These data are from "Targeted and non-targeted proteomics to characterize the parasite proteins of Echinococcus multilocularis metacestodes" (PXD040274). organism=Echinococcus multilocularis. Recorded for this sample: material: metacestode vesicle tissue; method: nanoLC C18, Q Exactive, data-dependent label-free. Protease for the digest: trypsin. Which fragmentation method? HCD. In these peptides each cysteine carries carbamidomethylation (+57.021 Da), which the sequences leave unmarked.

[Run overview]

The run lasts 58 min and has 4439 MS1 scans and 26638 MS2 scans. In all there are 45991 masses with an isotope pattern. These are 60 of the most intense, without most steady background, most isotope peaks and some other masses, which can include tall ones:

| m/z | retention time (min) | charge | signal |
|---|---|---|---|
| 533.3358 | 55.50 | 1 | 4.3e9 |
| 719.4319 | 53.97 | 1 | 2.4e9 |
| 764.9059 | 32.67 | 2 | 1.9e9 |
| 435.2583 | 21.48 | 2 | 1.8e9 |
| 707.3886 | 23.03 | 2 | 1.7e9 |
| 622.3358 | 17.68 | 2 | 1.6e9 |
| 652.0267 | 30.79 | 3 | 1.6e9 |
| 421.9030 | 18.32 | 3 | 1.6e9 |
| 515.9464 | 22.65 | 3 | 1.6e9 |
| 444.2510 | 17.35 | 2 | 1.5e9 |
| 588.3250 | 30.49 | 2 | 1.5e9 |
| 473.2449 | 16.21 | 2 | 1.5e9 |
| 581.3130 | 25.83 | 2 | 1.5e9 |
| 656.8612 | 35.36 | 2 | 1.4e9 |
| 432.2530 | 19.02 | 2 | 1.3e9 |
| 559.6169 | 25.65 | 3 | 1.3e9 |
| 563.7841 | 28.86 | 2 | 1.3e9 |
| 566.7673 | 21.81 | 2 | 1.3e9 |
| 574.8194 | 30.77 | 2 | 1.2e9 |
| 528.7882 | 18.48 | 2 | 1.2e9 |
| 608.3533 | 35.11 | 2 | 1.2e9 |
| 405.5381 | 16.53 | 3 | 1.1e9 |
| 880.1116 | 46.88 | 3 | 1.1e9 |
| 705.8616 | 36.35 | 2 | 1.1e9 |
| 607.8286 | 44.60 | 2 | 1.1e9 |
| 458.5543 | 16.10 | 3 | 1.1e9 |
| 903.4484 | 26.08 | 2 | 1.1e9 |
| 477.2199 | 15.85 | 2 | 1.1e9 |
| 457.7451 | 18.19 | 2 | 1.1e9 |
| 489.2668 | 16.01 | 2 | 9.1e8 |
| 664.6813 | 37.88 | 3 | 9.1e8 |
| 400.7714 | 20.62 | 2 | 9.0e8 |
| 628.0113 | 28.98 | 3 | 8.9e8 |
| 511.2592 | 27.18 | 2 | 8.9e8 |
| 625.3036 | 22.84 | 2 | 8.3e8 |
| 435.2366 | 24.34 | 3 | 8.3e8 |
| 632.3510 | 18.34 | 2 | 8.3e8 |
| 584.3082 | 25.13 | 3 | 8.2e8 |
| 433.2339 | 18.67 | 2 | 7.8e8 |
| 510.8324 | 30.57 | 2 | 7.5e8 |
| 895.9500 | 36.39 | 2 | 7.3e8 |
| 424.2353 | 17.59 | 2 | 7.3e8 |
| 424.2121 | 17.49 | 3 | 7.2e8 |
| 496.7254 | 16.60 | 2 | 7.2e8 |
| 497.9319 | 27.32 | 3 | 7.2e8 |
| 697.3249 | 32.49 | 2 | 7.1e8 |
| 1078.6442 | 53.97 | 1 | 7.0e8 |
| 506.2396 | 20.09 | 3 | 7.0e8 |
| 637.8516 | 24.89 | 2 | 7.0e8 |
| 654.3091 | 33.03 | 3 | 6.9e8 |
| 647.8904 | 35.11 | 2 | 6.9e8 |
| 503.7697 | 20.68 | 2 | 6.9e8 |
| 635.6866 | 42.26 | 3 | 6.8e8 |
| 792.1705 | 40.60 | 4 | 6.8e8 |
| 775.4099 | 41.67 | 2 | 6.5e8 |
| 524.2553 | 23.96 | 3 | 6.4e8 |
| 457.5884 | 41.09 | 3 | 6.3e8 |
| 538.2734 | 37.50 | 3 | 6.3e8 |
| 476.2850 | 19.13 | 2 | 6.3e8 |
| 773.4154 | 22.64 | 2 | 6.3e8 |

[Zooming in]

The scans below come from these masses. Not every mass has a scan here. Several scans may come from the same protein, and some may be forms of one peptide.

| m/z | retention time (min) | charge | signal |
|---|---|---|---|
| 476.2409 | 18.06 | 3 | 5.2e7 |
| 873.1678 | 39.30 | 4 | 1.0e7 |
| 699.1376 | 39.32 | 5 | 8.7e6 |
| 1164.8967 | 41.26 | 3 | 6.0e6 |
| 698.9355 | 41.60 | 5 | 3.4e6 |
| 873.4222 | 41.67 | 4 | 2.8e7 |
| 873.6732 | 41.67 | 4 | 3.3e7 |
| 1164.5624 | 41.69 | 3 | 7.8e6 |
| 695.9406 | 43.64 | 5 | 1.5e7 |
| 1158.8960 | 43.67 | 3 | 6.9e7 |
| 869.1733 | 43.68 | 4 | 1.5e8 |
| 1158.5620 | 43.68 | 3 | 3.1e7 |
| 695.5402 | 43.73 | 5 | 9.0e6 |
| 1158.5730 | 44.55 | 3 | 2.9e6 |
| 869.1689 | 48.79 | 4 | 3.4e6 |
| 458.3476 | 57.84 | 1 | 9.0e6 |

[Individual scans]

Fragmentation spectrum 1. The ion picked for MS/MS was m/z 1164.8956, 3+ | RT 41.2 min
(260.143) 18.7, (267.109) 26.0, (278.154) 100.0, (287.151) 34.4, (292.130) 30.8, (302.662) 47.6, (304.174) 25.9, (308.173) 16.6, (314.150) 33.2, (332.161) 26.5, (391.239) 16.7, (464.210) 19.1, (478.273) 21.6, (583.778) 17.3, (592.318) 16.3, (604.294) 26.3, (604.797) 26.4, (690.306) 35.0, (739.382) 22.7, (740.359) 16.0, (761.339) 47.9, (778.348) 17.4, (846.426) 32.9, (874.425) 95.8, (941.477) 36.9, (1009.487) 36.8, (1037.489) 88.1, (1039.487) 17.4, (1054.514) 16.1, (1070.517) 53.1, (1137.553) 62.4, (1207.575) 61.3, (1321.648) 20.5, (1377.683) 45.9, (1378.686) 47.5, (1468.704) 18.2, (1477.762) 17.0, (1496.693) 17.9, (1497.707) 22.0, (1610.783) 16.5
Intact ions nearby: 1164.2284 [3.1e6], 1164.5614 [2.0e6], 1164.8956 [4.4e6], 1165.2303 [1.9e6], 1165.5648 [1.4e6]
Peptide matches: {"FRCPEALYQPSFLGM[+15.9949]EAVGIHETTFNSIMK isolated at M+3": "fairly high"}
Protein: Actin cytoplasmic type 5 (EmuJ_000036300, A0A087VX00)
Fragment annotation:
y(2)-18: 260.14
internal HE: 267.11
y(2): 278.15
b(2)-17: 287.15
internal YQ: 292.13
b(2): 304.17
internal GIH: 308.17
internal PSF-18: 314.15
internal PSF: 332.16
y(3): 391.24
b(3): 464.21
y(4): 478.27
y(5): 592.32
y(10)^2: 604.29
y(10)^2+i: 604.80
b(5): 690.31
y(6): 739.38
b(6): 761.34
a(7): 846.43
b(7): 874.43
y(8): 941.48
a(8): 1009.49
b(8): 1037.49
y(9): 1070.52
y(10): 1207.58
y(12): 1377.68
y(12)+i: 1378.69
a(12): 1468.70
b(12): 1496.69
b(26)-18^2: 1497.71

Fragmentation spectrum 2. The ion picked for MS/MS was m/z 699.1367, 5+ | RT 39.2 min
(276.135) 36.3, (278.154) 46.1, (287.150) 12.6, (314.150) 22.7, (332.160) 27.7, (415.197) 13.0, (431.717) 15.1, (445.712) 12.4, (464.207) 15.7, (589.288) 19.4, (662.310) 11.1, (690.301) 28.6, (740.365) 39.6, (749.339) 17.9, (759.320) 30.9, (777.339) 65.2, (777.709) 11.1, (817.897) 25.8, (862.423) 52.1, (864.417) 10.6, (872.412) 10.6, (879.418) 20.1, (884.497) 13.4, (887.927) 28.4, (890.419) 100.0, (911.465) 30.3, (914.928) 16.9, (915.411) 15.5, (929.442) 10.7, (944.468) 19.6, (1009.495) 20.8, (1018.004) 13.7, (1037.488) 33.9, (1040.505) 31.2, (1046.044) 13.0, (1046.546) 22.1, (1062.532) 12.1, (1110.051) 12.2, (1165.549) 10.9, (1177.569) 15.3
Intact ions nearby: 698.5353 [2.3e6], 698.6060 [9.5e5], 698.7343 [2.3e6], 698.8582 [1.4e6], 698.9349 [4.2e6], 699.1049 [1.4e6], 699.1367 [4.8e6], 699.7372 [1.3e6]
Peptide matches: {"FRCPEALYQPSFLGM[+15.9949]EAVGIHETTFN[+0.9840]SIMK isolated at M+1": "low"}
Protein: Actin cytoplasmic type 5 (EmuJ_000036300, A0A087VX00), if the peptide is right
Fragment annotation:
y(2): 278.15
b(2)-17: 287.15
b(3): 464.21
a(5): 662.31
b(5): 690.30
y(6): 740.37
a(8): 1009.50
b(8): 1037.49
b(9): 1165.55

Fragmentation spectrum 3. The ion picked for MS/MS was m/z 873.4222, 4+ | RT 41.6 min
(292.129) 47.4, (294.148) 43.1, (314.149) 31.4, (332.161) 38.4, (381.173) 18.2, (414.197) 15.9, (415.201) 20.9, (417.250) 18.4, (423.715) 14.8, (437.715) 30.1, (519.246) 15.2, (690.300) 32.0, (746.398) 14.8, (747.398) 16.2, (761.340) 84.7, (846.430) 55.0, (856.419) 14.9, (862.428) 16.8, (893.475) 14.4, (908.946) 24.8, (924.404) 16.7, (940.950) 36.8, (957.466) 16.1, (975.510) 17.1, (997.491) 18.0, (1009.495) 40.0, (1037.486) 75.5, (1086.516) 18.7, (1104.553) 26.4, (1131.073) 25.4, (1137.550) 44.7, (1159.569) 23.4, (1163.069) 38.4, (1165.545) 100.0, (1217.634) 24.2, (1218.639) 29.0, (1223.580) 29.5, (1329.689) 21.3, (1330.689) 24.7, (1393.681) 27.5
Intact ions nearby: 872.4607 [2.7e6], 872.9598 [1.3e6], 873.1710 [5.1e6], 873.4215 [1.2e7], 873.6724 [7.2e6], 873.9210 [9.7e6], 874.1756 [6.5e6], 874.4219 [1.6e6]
Peptide matches: {"FRCPEALYQPSFLGMEAVGIHETTFNSIM[+15.9949]K isolated at M+1": "fairly high"}
Protein: Actin cytoplasmic type 5 (EmuJ_000036300, A0A087VX00)
Fragment annotation:
internal YQ: 292.13
y(2): 294.15
internal PSF-18: 314.15
internal PSF: 332.16
b(6)^2: 381.17
b(7)^2: 437.72
b(8)^2: 519.25
b(5): 690.30
b(6): 761.34
y(7): 856.42
y(8)-64: 893.48
y(17)-64^2: 908.95
y(17)^2: 940.95
y(8): 957.47
y(18)^2: 997.49
y(27)^3: 1009.50
b(8): 1037.49
y(9): 1086.52
y(21)-64^2: 1131.07
a(9): 1137.55
y(10)-64: 1159.57
y(21)^2: 1163.07
b(9): 1165.55
y(10): 1223.58
y(12)-64: 1329.69
y(12)-64+i: 1330.69
y(12): 1393.68

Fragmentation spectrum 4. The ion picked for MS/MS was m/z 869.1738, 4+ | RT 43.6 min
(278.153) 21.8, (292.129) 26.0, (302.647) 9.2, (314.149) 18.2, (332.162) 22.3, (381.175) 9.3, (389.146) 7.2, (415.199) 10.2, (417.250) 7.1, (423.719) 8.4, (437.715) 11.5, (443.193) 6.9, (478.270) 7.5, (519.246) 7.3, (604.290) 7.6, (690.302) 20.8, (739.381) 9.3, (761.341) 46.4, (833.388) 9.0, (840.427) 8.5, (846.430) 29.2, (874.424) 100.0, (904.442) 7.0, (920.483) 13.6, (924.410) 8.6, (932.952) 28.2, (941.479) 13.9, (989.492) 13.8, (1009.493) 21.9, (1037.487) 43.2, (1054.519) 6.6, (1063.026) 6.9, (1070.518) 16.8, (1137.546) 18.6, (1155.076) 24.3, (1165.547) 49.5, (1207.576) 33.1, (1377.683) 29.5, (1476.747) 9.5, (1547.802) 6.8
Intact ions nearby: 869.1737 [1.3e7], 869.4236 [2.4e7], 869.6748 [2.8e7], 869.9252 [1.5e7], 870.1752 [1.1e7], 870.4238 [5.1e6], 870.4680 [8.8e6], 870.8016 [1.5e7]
Peptide matches: {"FRCPEALYQPSFLGMEAVGIHETTFNSIMK": "high"}
Protein: Actin cytoplasmic type 5 (EmuJ_000036300, A0A087VX00)
Fragment annotation:
y(2): 278.15
internal YQ: 292.13
internal PSF-18: 314.15
internal PSF: 332.16
b(6)^2: 381.18
internal GMEA: 389.15
b(7)^2: 437.72
y(4): 478.27
b(8)^2: 519.25
y(10)^2: 604.29
b(5): 690.30
y(6): 739.38
b(6): 761.34
y(7): 840.43
a(7): 846.43
b(7): 874.42
y(16)^2: 904.44
y(17)^2: 932.95
y(8): 941.48
y(18)^2: 989.49
a(8): 1009.49
b(8): 1037.49
y(19)-17^2: 1054.52
y(19)^2: 1063.03
y(9): 1070.52
a(9): 1137.55
y(21)^2: 1155.08
b(9): 1165.55
y(10): 1207.58
y(12): 1377.68
y(13): 1476.75
y(14): 1547.80

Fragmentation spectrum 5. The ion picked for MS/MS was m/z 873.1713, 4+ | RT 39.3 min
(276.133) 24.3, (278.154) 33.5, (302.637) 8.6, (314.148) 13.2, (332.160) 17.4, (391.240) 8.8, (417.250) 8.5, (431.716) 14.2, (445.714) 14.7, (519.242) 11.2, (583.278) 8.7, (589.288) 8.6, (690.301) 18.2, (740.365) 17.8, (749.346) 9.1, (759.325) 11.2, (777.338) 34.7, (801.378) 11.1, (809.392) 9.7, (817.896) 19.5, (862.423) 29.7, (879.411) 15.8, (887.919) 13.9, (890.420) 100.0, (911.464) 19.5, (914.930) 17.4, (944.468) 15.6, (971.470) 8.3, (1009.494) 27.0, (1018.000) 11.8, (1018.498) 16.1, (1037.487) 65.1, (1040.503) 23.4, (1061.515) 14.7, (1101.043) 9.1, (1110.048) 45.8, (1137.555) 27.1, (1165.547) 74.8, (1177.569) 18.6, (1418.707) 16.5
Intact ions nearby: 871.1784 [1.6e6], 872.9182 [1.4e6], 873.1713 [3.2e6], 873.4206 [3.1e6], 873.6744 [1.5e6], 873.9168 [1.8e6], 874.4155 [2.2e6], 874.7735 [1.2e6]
Against scan 4, this peptide measures about 15.99 Da heavier. Recurring here: scan 4's b(5), b(8), b(9) and y(2).
Peptide matches: {"FRCPEALYQPSFLGM[+15.9949]EAVGIHETTFNSIMK": "low"}
Protein: Actin cytoplasmic type 5 (EmuJ_000036300, A0A087VX00), if the peptide is right
Fragment annotation:
y(2): 278.15
internal PSF-18: 314.15
internal PSF: 332.16
y(3): 391.24
b(9)^2: 583.28
b(5): 690.30
y(27)^3: 1009.49
b(8): 1037.49
a(9): 1137.56
b(9): 1165.55

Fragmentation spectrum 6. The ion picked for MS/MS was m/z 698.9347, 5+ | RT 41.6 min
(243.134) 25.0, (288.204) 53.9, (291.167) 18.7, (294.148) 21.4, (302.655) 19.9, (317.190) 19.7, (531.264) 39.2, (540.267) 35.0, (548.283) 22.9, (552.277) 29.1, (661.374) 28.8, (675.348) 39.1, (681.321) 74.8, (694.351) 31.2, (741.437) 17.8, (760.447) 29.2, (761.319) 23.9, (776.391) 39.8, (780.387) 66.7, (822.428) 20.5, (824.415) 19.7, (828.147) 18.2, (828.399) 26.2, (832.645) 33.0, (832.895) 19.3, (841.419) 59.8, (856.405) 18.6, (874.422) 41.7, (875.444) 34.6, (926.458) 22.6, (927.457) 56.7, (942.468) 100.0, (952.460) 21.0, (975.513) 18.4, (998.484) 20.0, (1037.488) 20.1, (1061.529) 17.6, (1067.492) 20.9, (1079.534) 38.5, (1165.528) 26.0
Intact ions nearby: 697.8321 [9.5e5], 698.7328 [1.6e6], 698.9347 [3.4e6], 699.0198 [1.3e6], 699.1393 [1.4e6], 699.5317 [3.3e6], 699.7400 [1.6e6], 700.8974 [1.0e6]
Peptide matches: {"FRCPEALYQPSFLGMEAVGIHETTFN[+0.9840]SIM[+15.9949]K": "low", "FRCPEALYQPSFLGMEAVGIHETTFNSIM[+15.9949]K isolated at M+1": "very low"}
The extra dalton could be deamidation or an isotope peak.
Protein: Actin cytoplasmic type 5 (EmuJ_000036300, A0A087VX00), if the peptide is right
Fragment annotation under the best match:
y(2): 294.15
b(7)-18: 856.41
b(7): 874.42
b(8): 1037.49
b(9): 1165.53

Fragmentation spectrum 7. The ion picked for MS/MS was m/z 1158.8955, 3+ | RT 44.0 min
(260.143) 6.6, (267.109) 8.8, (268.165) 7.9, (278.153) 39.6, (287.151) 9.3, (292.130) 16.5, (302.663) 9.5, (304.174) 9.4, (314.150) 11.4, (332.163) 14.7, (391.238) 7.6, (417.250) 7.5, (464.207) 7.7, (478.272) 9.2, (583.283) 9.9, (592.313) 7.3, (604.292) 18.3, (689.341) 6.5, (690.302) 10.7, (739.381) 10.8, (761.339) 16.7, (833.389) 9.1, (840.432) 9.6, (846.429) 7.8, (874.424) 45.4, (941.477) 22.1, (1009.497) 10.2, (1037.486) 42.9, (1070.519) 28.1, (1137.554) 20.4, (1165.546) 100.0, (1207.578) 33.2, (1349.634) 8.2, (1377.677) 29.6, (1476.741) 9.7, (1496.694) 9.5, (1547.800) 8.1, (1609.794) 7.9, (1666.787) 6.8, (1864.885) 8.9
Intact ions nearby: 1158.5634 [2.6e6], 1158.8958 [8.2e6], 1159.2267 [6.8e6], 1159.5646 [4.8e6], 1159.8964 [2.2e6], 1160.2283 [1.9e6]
Peptide matches: {"FRCPEALYQPSFLGMEAVGIHETTFNSIMK isolated at M+1": "high"}
Protein: Actin cytoplasmic type 5 (EmuJ_000036300, A0A087VX00)
Fragment annotation:
y(2)-18: 260.14
internal HE: 267.11
y(2): 278.15
b(2)-17: 287.15
internal YQ: 292.13
b(2): 304.17
internal PSF-18: 314.15
internal PSF: 332.16
y(3): 391.24
b(3): 464.21
y(4): 478.27
y(5): 592.31
y(10)^2: 604.29
y(12)^2: 689.34
b(5): 690.30
y(6): 739.38
b(6): 761.34
y(7): 840.43
a(7): 846.43
b(7): 874.42
y(8): 941.48
a(8): 1009.50
b(8): 1037.49
y(9): 1070.52
a(9): 1137.55
b(9): 1165.55
y(10): 1207.58
b(11): 1349.63
y(12): 1377.68
y(13): 1476.74
b(12): 1496.69
y(14): 1547.80
b(13): 1609.79
y(17): 1864.89

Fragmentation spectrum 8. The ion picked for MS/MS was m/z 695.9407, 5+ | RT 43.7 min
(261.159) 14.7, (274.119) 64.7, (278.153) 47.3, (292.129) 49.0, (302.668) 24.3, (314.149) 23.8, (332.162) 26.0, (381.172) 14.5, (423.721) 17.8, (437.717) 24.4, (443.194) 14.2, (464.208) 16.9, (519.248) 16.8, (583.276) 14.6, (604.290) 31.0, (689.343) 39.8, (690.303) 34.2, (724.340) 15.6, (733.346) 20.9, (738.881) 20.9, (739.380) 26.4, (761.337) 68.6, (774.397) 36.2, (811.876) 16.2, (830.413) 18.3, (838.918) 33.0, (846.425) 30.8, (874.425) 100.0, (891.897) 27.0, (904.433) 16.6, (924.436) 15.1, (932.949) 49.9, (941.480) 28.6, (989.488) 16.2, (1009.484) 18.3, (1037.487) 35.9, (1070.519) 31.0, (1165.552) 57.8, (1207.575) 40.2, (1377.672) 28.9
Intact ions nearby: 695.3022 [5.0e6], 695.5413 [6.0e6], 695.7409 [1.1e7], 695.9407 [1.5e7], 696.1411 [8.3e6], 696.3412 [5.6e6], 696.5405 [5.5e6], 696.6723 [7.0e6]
Peptide matches: {"FRCPEALYQPSFLGMEAVGIHETTFNSIMK isolated at M+2": "high"}
Protein: Actin cytoplasmic type 5 (EmuJ_000036300, A0A087VX00)
Fragment annotation:
internal FL: 261.16
y(2): 278.15
internal YQ: 292.13
internal PSF-18: 314.15
internal PSF: 332.16
b(6)^2: 381.17
b(7)^2: 437.72
b(3): 464.21
b(8)^2: 519.25
b(9)^2: 583.28
y(10)^2: 604.29
y(12)^2: 689.34
b(5): 690.30
a(6): 733.35
y(13)^2: 738.88
y(6): 739.38
b(6): 761.34
y(14)^2: 774.40
y(15)-17^2: 830.41
y(15)^2: 838.92
a(7): 846.43
b(7): 874.43
y(16)^2: 904.43
y(8)-17: 924.44
y(17)^2: 932.95
y(8): 941.48
y(18)^2: 989.49
b(8): 1037.49
y(9): 1070.52
b(9): 1165.55
y(10): 1207.58
y(12): 1377.67

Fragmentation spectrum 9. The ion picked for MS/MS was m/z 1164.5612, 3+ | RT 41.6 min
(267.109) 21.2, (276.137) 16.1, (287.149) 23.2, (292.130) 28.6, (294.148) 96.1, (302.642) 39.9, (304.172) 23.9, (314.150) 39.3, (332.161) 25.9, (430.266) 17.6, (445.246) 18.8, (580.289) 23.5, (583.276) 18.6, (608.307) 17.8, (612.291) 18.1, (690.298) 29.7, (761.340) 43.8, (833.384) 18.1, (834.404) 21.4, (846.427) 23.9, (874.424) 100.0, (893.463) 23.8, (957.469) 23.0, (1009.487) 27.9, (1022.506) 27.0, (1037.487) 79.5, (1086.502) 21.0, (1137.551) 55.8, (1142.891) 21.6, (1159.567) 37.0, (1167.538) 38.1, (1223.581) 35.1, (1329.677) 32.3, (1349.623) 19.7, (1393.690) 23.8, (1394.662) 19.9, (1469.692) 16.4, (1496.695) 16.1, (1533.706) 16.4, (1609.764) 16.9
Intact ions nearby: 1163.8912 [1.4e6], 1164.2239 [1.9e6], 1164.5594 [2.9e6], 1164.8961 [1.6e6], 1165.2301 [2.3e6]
Peptide matches: {"FRCPEALYQPSFLGMEAVGIHETTFNSIM[+15.9949]K isolated at M+2": "high"}
Protein: Actin cytoplasmic type 5 (EmuJ_000036300, A0A087VX00)
Fragment annotation:
internal HE: 267.11
y(2)-18: 276.14
b(2)-17: 287.15
internal YQ: 292.13
y(2): 294.15
b(2): 304.17
internal PSF-18: 314.15
internal PSF: 332.16
y(4)-64: 430.27
internal PSFL: 445.25
y(10)-64^2: 580.29
b(9)^2: 583.28
y(5): 608.31
y(10)^2: 612.29
b(5): 690.30
b(6): 761.34
a(7): 846.43
b(7): 874.42
y(8): 957.47
a(8): 1009.49
b(8): 1037.49
y(9): 1086.50
y(10)-64: 1159.57
y(10): 1223.58
y(12)-64: 1329.68
b(11): 1349.62
y(12): 1393.69
b(12): 1496.70
b(27)-17^2: 1533.71
b(13): 1609.76

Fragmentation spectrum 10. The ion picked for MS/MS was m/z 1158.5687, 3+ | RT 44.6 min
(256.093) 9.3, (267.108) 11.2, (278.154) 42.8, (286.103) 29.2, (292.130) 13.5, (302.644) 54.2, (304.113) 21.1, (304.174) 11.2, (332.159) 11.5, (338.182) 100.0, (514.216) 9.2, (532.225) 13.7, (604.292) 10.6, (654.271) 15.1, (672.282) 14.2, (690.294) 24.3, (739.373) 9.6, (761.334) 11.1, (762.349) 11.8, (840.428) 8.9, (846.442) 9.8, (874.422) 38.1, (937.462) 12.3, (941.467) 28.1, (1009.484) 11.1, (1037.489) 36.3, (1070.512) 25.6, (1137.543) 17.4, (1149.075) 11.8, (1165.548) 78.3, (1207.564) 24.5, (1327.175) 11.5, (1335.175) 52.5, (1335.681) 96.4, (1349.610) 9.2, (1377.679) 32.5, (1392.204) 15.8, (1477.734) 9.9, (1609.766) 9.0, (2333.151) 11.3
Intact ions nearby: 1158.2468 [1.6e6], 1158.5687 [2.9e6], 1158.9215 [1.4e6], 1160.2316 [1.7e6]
The same neutral mass as scan 4, at another charge. Shared peaks include scan 4's y(2), y(6), y(7), y(8), y(9), y(10), y(10)^2 and y(12).
Peptide matches: {"FRCPEALYQPSFLGMEAVGIHETTFNSIMK": "fairly high"}
Protein: Actin cytoplasmic type 5 (EmuJ_000036300, A0A087VX00)
Fragment annotation:
internal HE: 267.11
y(2): 278.15
b(2): 304.17
internal PSF: 332.16
y(10)^2: 604.29
b(5)-18: 672.28
b(5): 690.29
y(6): 739.37
b(6): 761.33
y(7): 840.43
b(7): 874.42
y(8): 941.47
a(8): 1009.48
b(8): 1037.49
y(9): 1070.51
a(9): 1137.54
b(9): 1165.55
y(10): 1207.56
b(11): 1349.61
y(12): 1377.68
b(13): 1609.77

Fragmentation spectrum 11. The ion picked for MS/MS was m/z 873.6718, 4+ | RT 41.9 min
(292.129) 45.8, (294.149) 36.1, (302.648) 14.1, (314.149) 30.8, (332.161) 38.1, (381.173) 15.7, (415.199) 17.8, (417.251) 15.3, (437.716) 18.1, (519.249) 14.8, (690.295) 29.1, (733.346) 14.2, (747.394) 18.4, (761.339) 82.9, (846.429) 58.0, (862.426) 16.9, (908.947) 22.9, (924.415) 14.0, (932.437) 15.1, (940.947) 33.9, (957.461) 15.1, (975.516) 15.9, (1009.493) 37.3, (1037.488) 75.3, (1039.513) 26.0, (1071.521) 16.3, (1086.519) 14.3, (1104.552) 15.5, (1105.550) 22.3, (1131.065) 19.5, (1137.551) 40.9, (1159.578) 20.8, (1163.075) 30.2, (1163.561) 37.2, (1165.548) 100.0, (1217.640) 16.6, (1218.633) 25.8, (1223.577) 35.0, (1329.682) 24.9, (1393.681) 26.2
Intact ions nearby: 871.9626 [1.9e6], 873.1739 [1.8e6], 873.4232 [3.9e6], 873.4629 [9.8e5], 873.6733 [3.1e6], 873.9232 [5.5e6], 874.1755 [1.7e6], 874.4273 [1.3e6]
Peptide matches: {"FRCPEALYQPSFLGMEAVGIHETTFNSIM[+15.9949]K isolated at M+2": "fairly high"}
Protein: Actin cytoplasmic type 5 (EmuJ_000036300, A0A087VX00)
Fragment annotation:
internal YQ: 292.13
y(2): 294.15
internal PSF-18: 314.15
internal PSF: 332.16
b(6)^2: 381.17
b(7)^2: 437.72
b(8)^2: 519.25
a(6): 733.35
b(6): 761.34
y(17)-64^2: 908.95
y(17)-17^2: 932.44
y(17)^2: 940.95
y(27)^3: 1009.49
b(8): 1037.49
y(9): 1086.52
y(21)-64^2: 1131.07
a(9): 1137.55
y(10)-64: 1159.58
y(21)^2: 1163.08
b(9): 1165.55
y(10): 1223.58
y(12)-64: 1329.68
y(12): 1393.68

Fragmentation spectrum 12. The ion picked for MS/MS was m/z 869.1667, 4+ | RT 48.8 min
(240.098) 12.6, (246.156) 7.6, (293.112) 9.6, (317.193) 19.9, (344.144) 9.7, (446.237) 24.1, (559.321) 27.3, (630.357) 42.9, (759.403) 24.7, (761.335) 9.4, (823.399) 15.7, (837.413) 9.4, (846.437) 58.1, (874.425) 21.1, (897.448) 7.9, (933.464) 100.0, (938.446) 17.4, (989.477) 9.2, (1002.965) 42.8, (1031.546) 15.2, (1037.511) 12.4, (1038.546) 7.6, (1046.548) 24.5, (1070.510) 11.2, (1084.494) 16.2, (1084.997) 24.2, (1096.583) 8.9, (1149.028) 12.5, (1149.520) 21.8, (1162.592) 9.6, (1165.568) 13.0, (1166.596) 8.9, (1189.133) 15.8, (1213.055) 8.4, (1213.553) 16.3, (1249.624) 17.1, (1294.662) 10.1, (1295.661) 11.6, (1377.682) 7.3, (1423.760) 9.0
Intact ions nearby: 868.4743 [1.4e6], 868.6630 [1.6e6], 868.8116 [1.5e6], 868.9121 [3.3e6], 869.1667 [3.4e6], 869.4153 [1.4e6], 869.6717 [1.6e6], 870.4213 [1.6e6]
The same precursor as scan 4, but 5 min later. Shared peaks include that scan's b(6), b(7), b(9), y(9), y(12) and y(18)^2.
Peptide matches: {"FRCPEALYQPSFLGMEAVGIHETTFNSIMK": "low"}
Protein: Actin cytoplasmic type 5 (EmuJ_000036300, A0A087VX00), if the peptide is right
Fragment annotation:
b(6): 761.34
y(7)-17: 823.40
b(7): 874.43
y(18)^2: 989.48
y(9): 1070.51
b(9): 1165.57
y(12): 1377.68

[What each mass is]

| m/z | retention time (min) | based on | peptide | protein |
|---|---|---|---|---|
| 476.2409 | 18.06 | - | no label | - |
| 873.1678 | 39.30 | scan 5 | FRCPEALYQPSFLGM[+15.9949]EAVGIHETTFNSIMK (uncertain) | Actin cytoplasmic type 5 (A0A087VX00), if the peptide is right |
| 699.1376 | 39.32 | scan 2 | FRCPEALYQPSFLGM[+15.9949]EAVGIHETTFN[+0.9840]SIMK isolated at M+1 (uncertain) | Actin cytoplasmic type 5 (A0A087VX00), if the peptide is right |
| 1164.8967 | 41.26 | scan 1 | FRCPEALYQPSFLGM[+15.9949]EAVGIHETTFNSIMK isolated at M+3 | Actin cytoplasmic type 5 (A0A087VX00) |
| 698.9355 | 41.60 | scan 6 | FRCPEALYQPSFLGMEAVGIHETTFN[+0.9840]SIM[+15.9949]K (only a guess) | Actin cytoplasmic type 5 (A0A087VX00), if the peptide is right |
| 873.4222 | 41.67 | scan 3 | FRCPEALYQPSFLGMEAVGIHETTFNSIM[+15.9949]K isolated at M+1 | Actin cytoplasmic type 5 (A0A087VX00) |
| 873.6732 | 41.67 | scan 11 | FRCPEALYQPSFLGMEAVGIHETTFNSIM[+15.9949]K isolated at M+2 | Actin cytoplasmic type 5 (A0A087VX00) |
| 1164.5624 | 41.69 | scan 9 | FRCPEALYQPSFLGMEAVGIHETTFNSIM[+15.9949]K isolated at M+2 | Actin cytoplasmic type 5 (A0A087VX00) |
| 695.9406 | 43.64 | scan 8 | FRCPEALYQPSFLGMEAVGIHETTFNSIMK isolated at M+2 | Actin cytoplasmic type 5 (A0A087VX00) |
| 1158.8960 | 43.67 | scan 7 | FRCPEALYQPSFLGMEAVGIHETTFNSIMK isolated at M+1 | Actin cytoplasmic type 5 (A0A087VX00) |
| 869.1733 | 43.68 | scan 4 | FRCPEALYQPSFLGMEAVGIHETTFNSIMK | Actin cytoplasmic type 5 (A0A087VX00) |
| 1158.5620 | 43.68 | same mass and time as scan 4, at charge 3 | FRCPEALYQPSFLGMEAVGIHETTFNSIMK | Actin cytoplasmic type 5 (A0A087VX00) |
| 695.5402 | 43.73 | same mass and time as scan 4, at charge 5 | FRCPEALYQPSFLGMEAVGIHETTFNSIMK | Actin cytoplasmic type 5 (A0A087VX00) |
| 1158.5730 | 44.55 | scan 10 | FRCPEALYQPSFLGMEAVGIHETTFNSIMK | Actin cytoplasmic type 5 (A0A087VX00) |
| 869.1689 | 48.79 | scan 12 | FRCPEALYQPSFLGMEAVGIHETTFNSIMK (uncertain) | Actin cytoplasmic type 5 (A0A087VX00), if the peptide is right |
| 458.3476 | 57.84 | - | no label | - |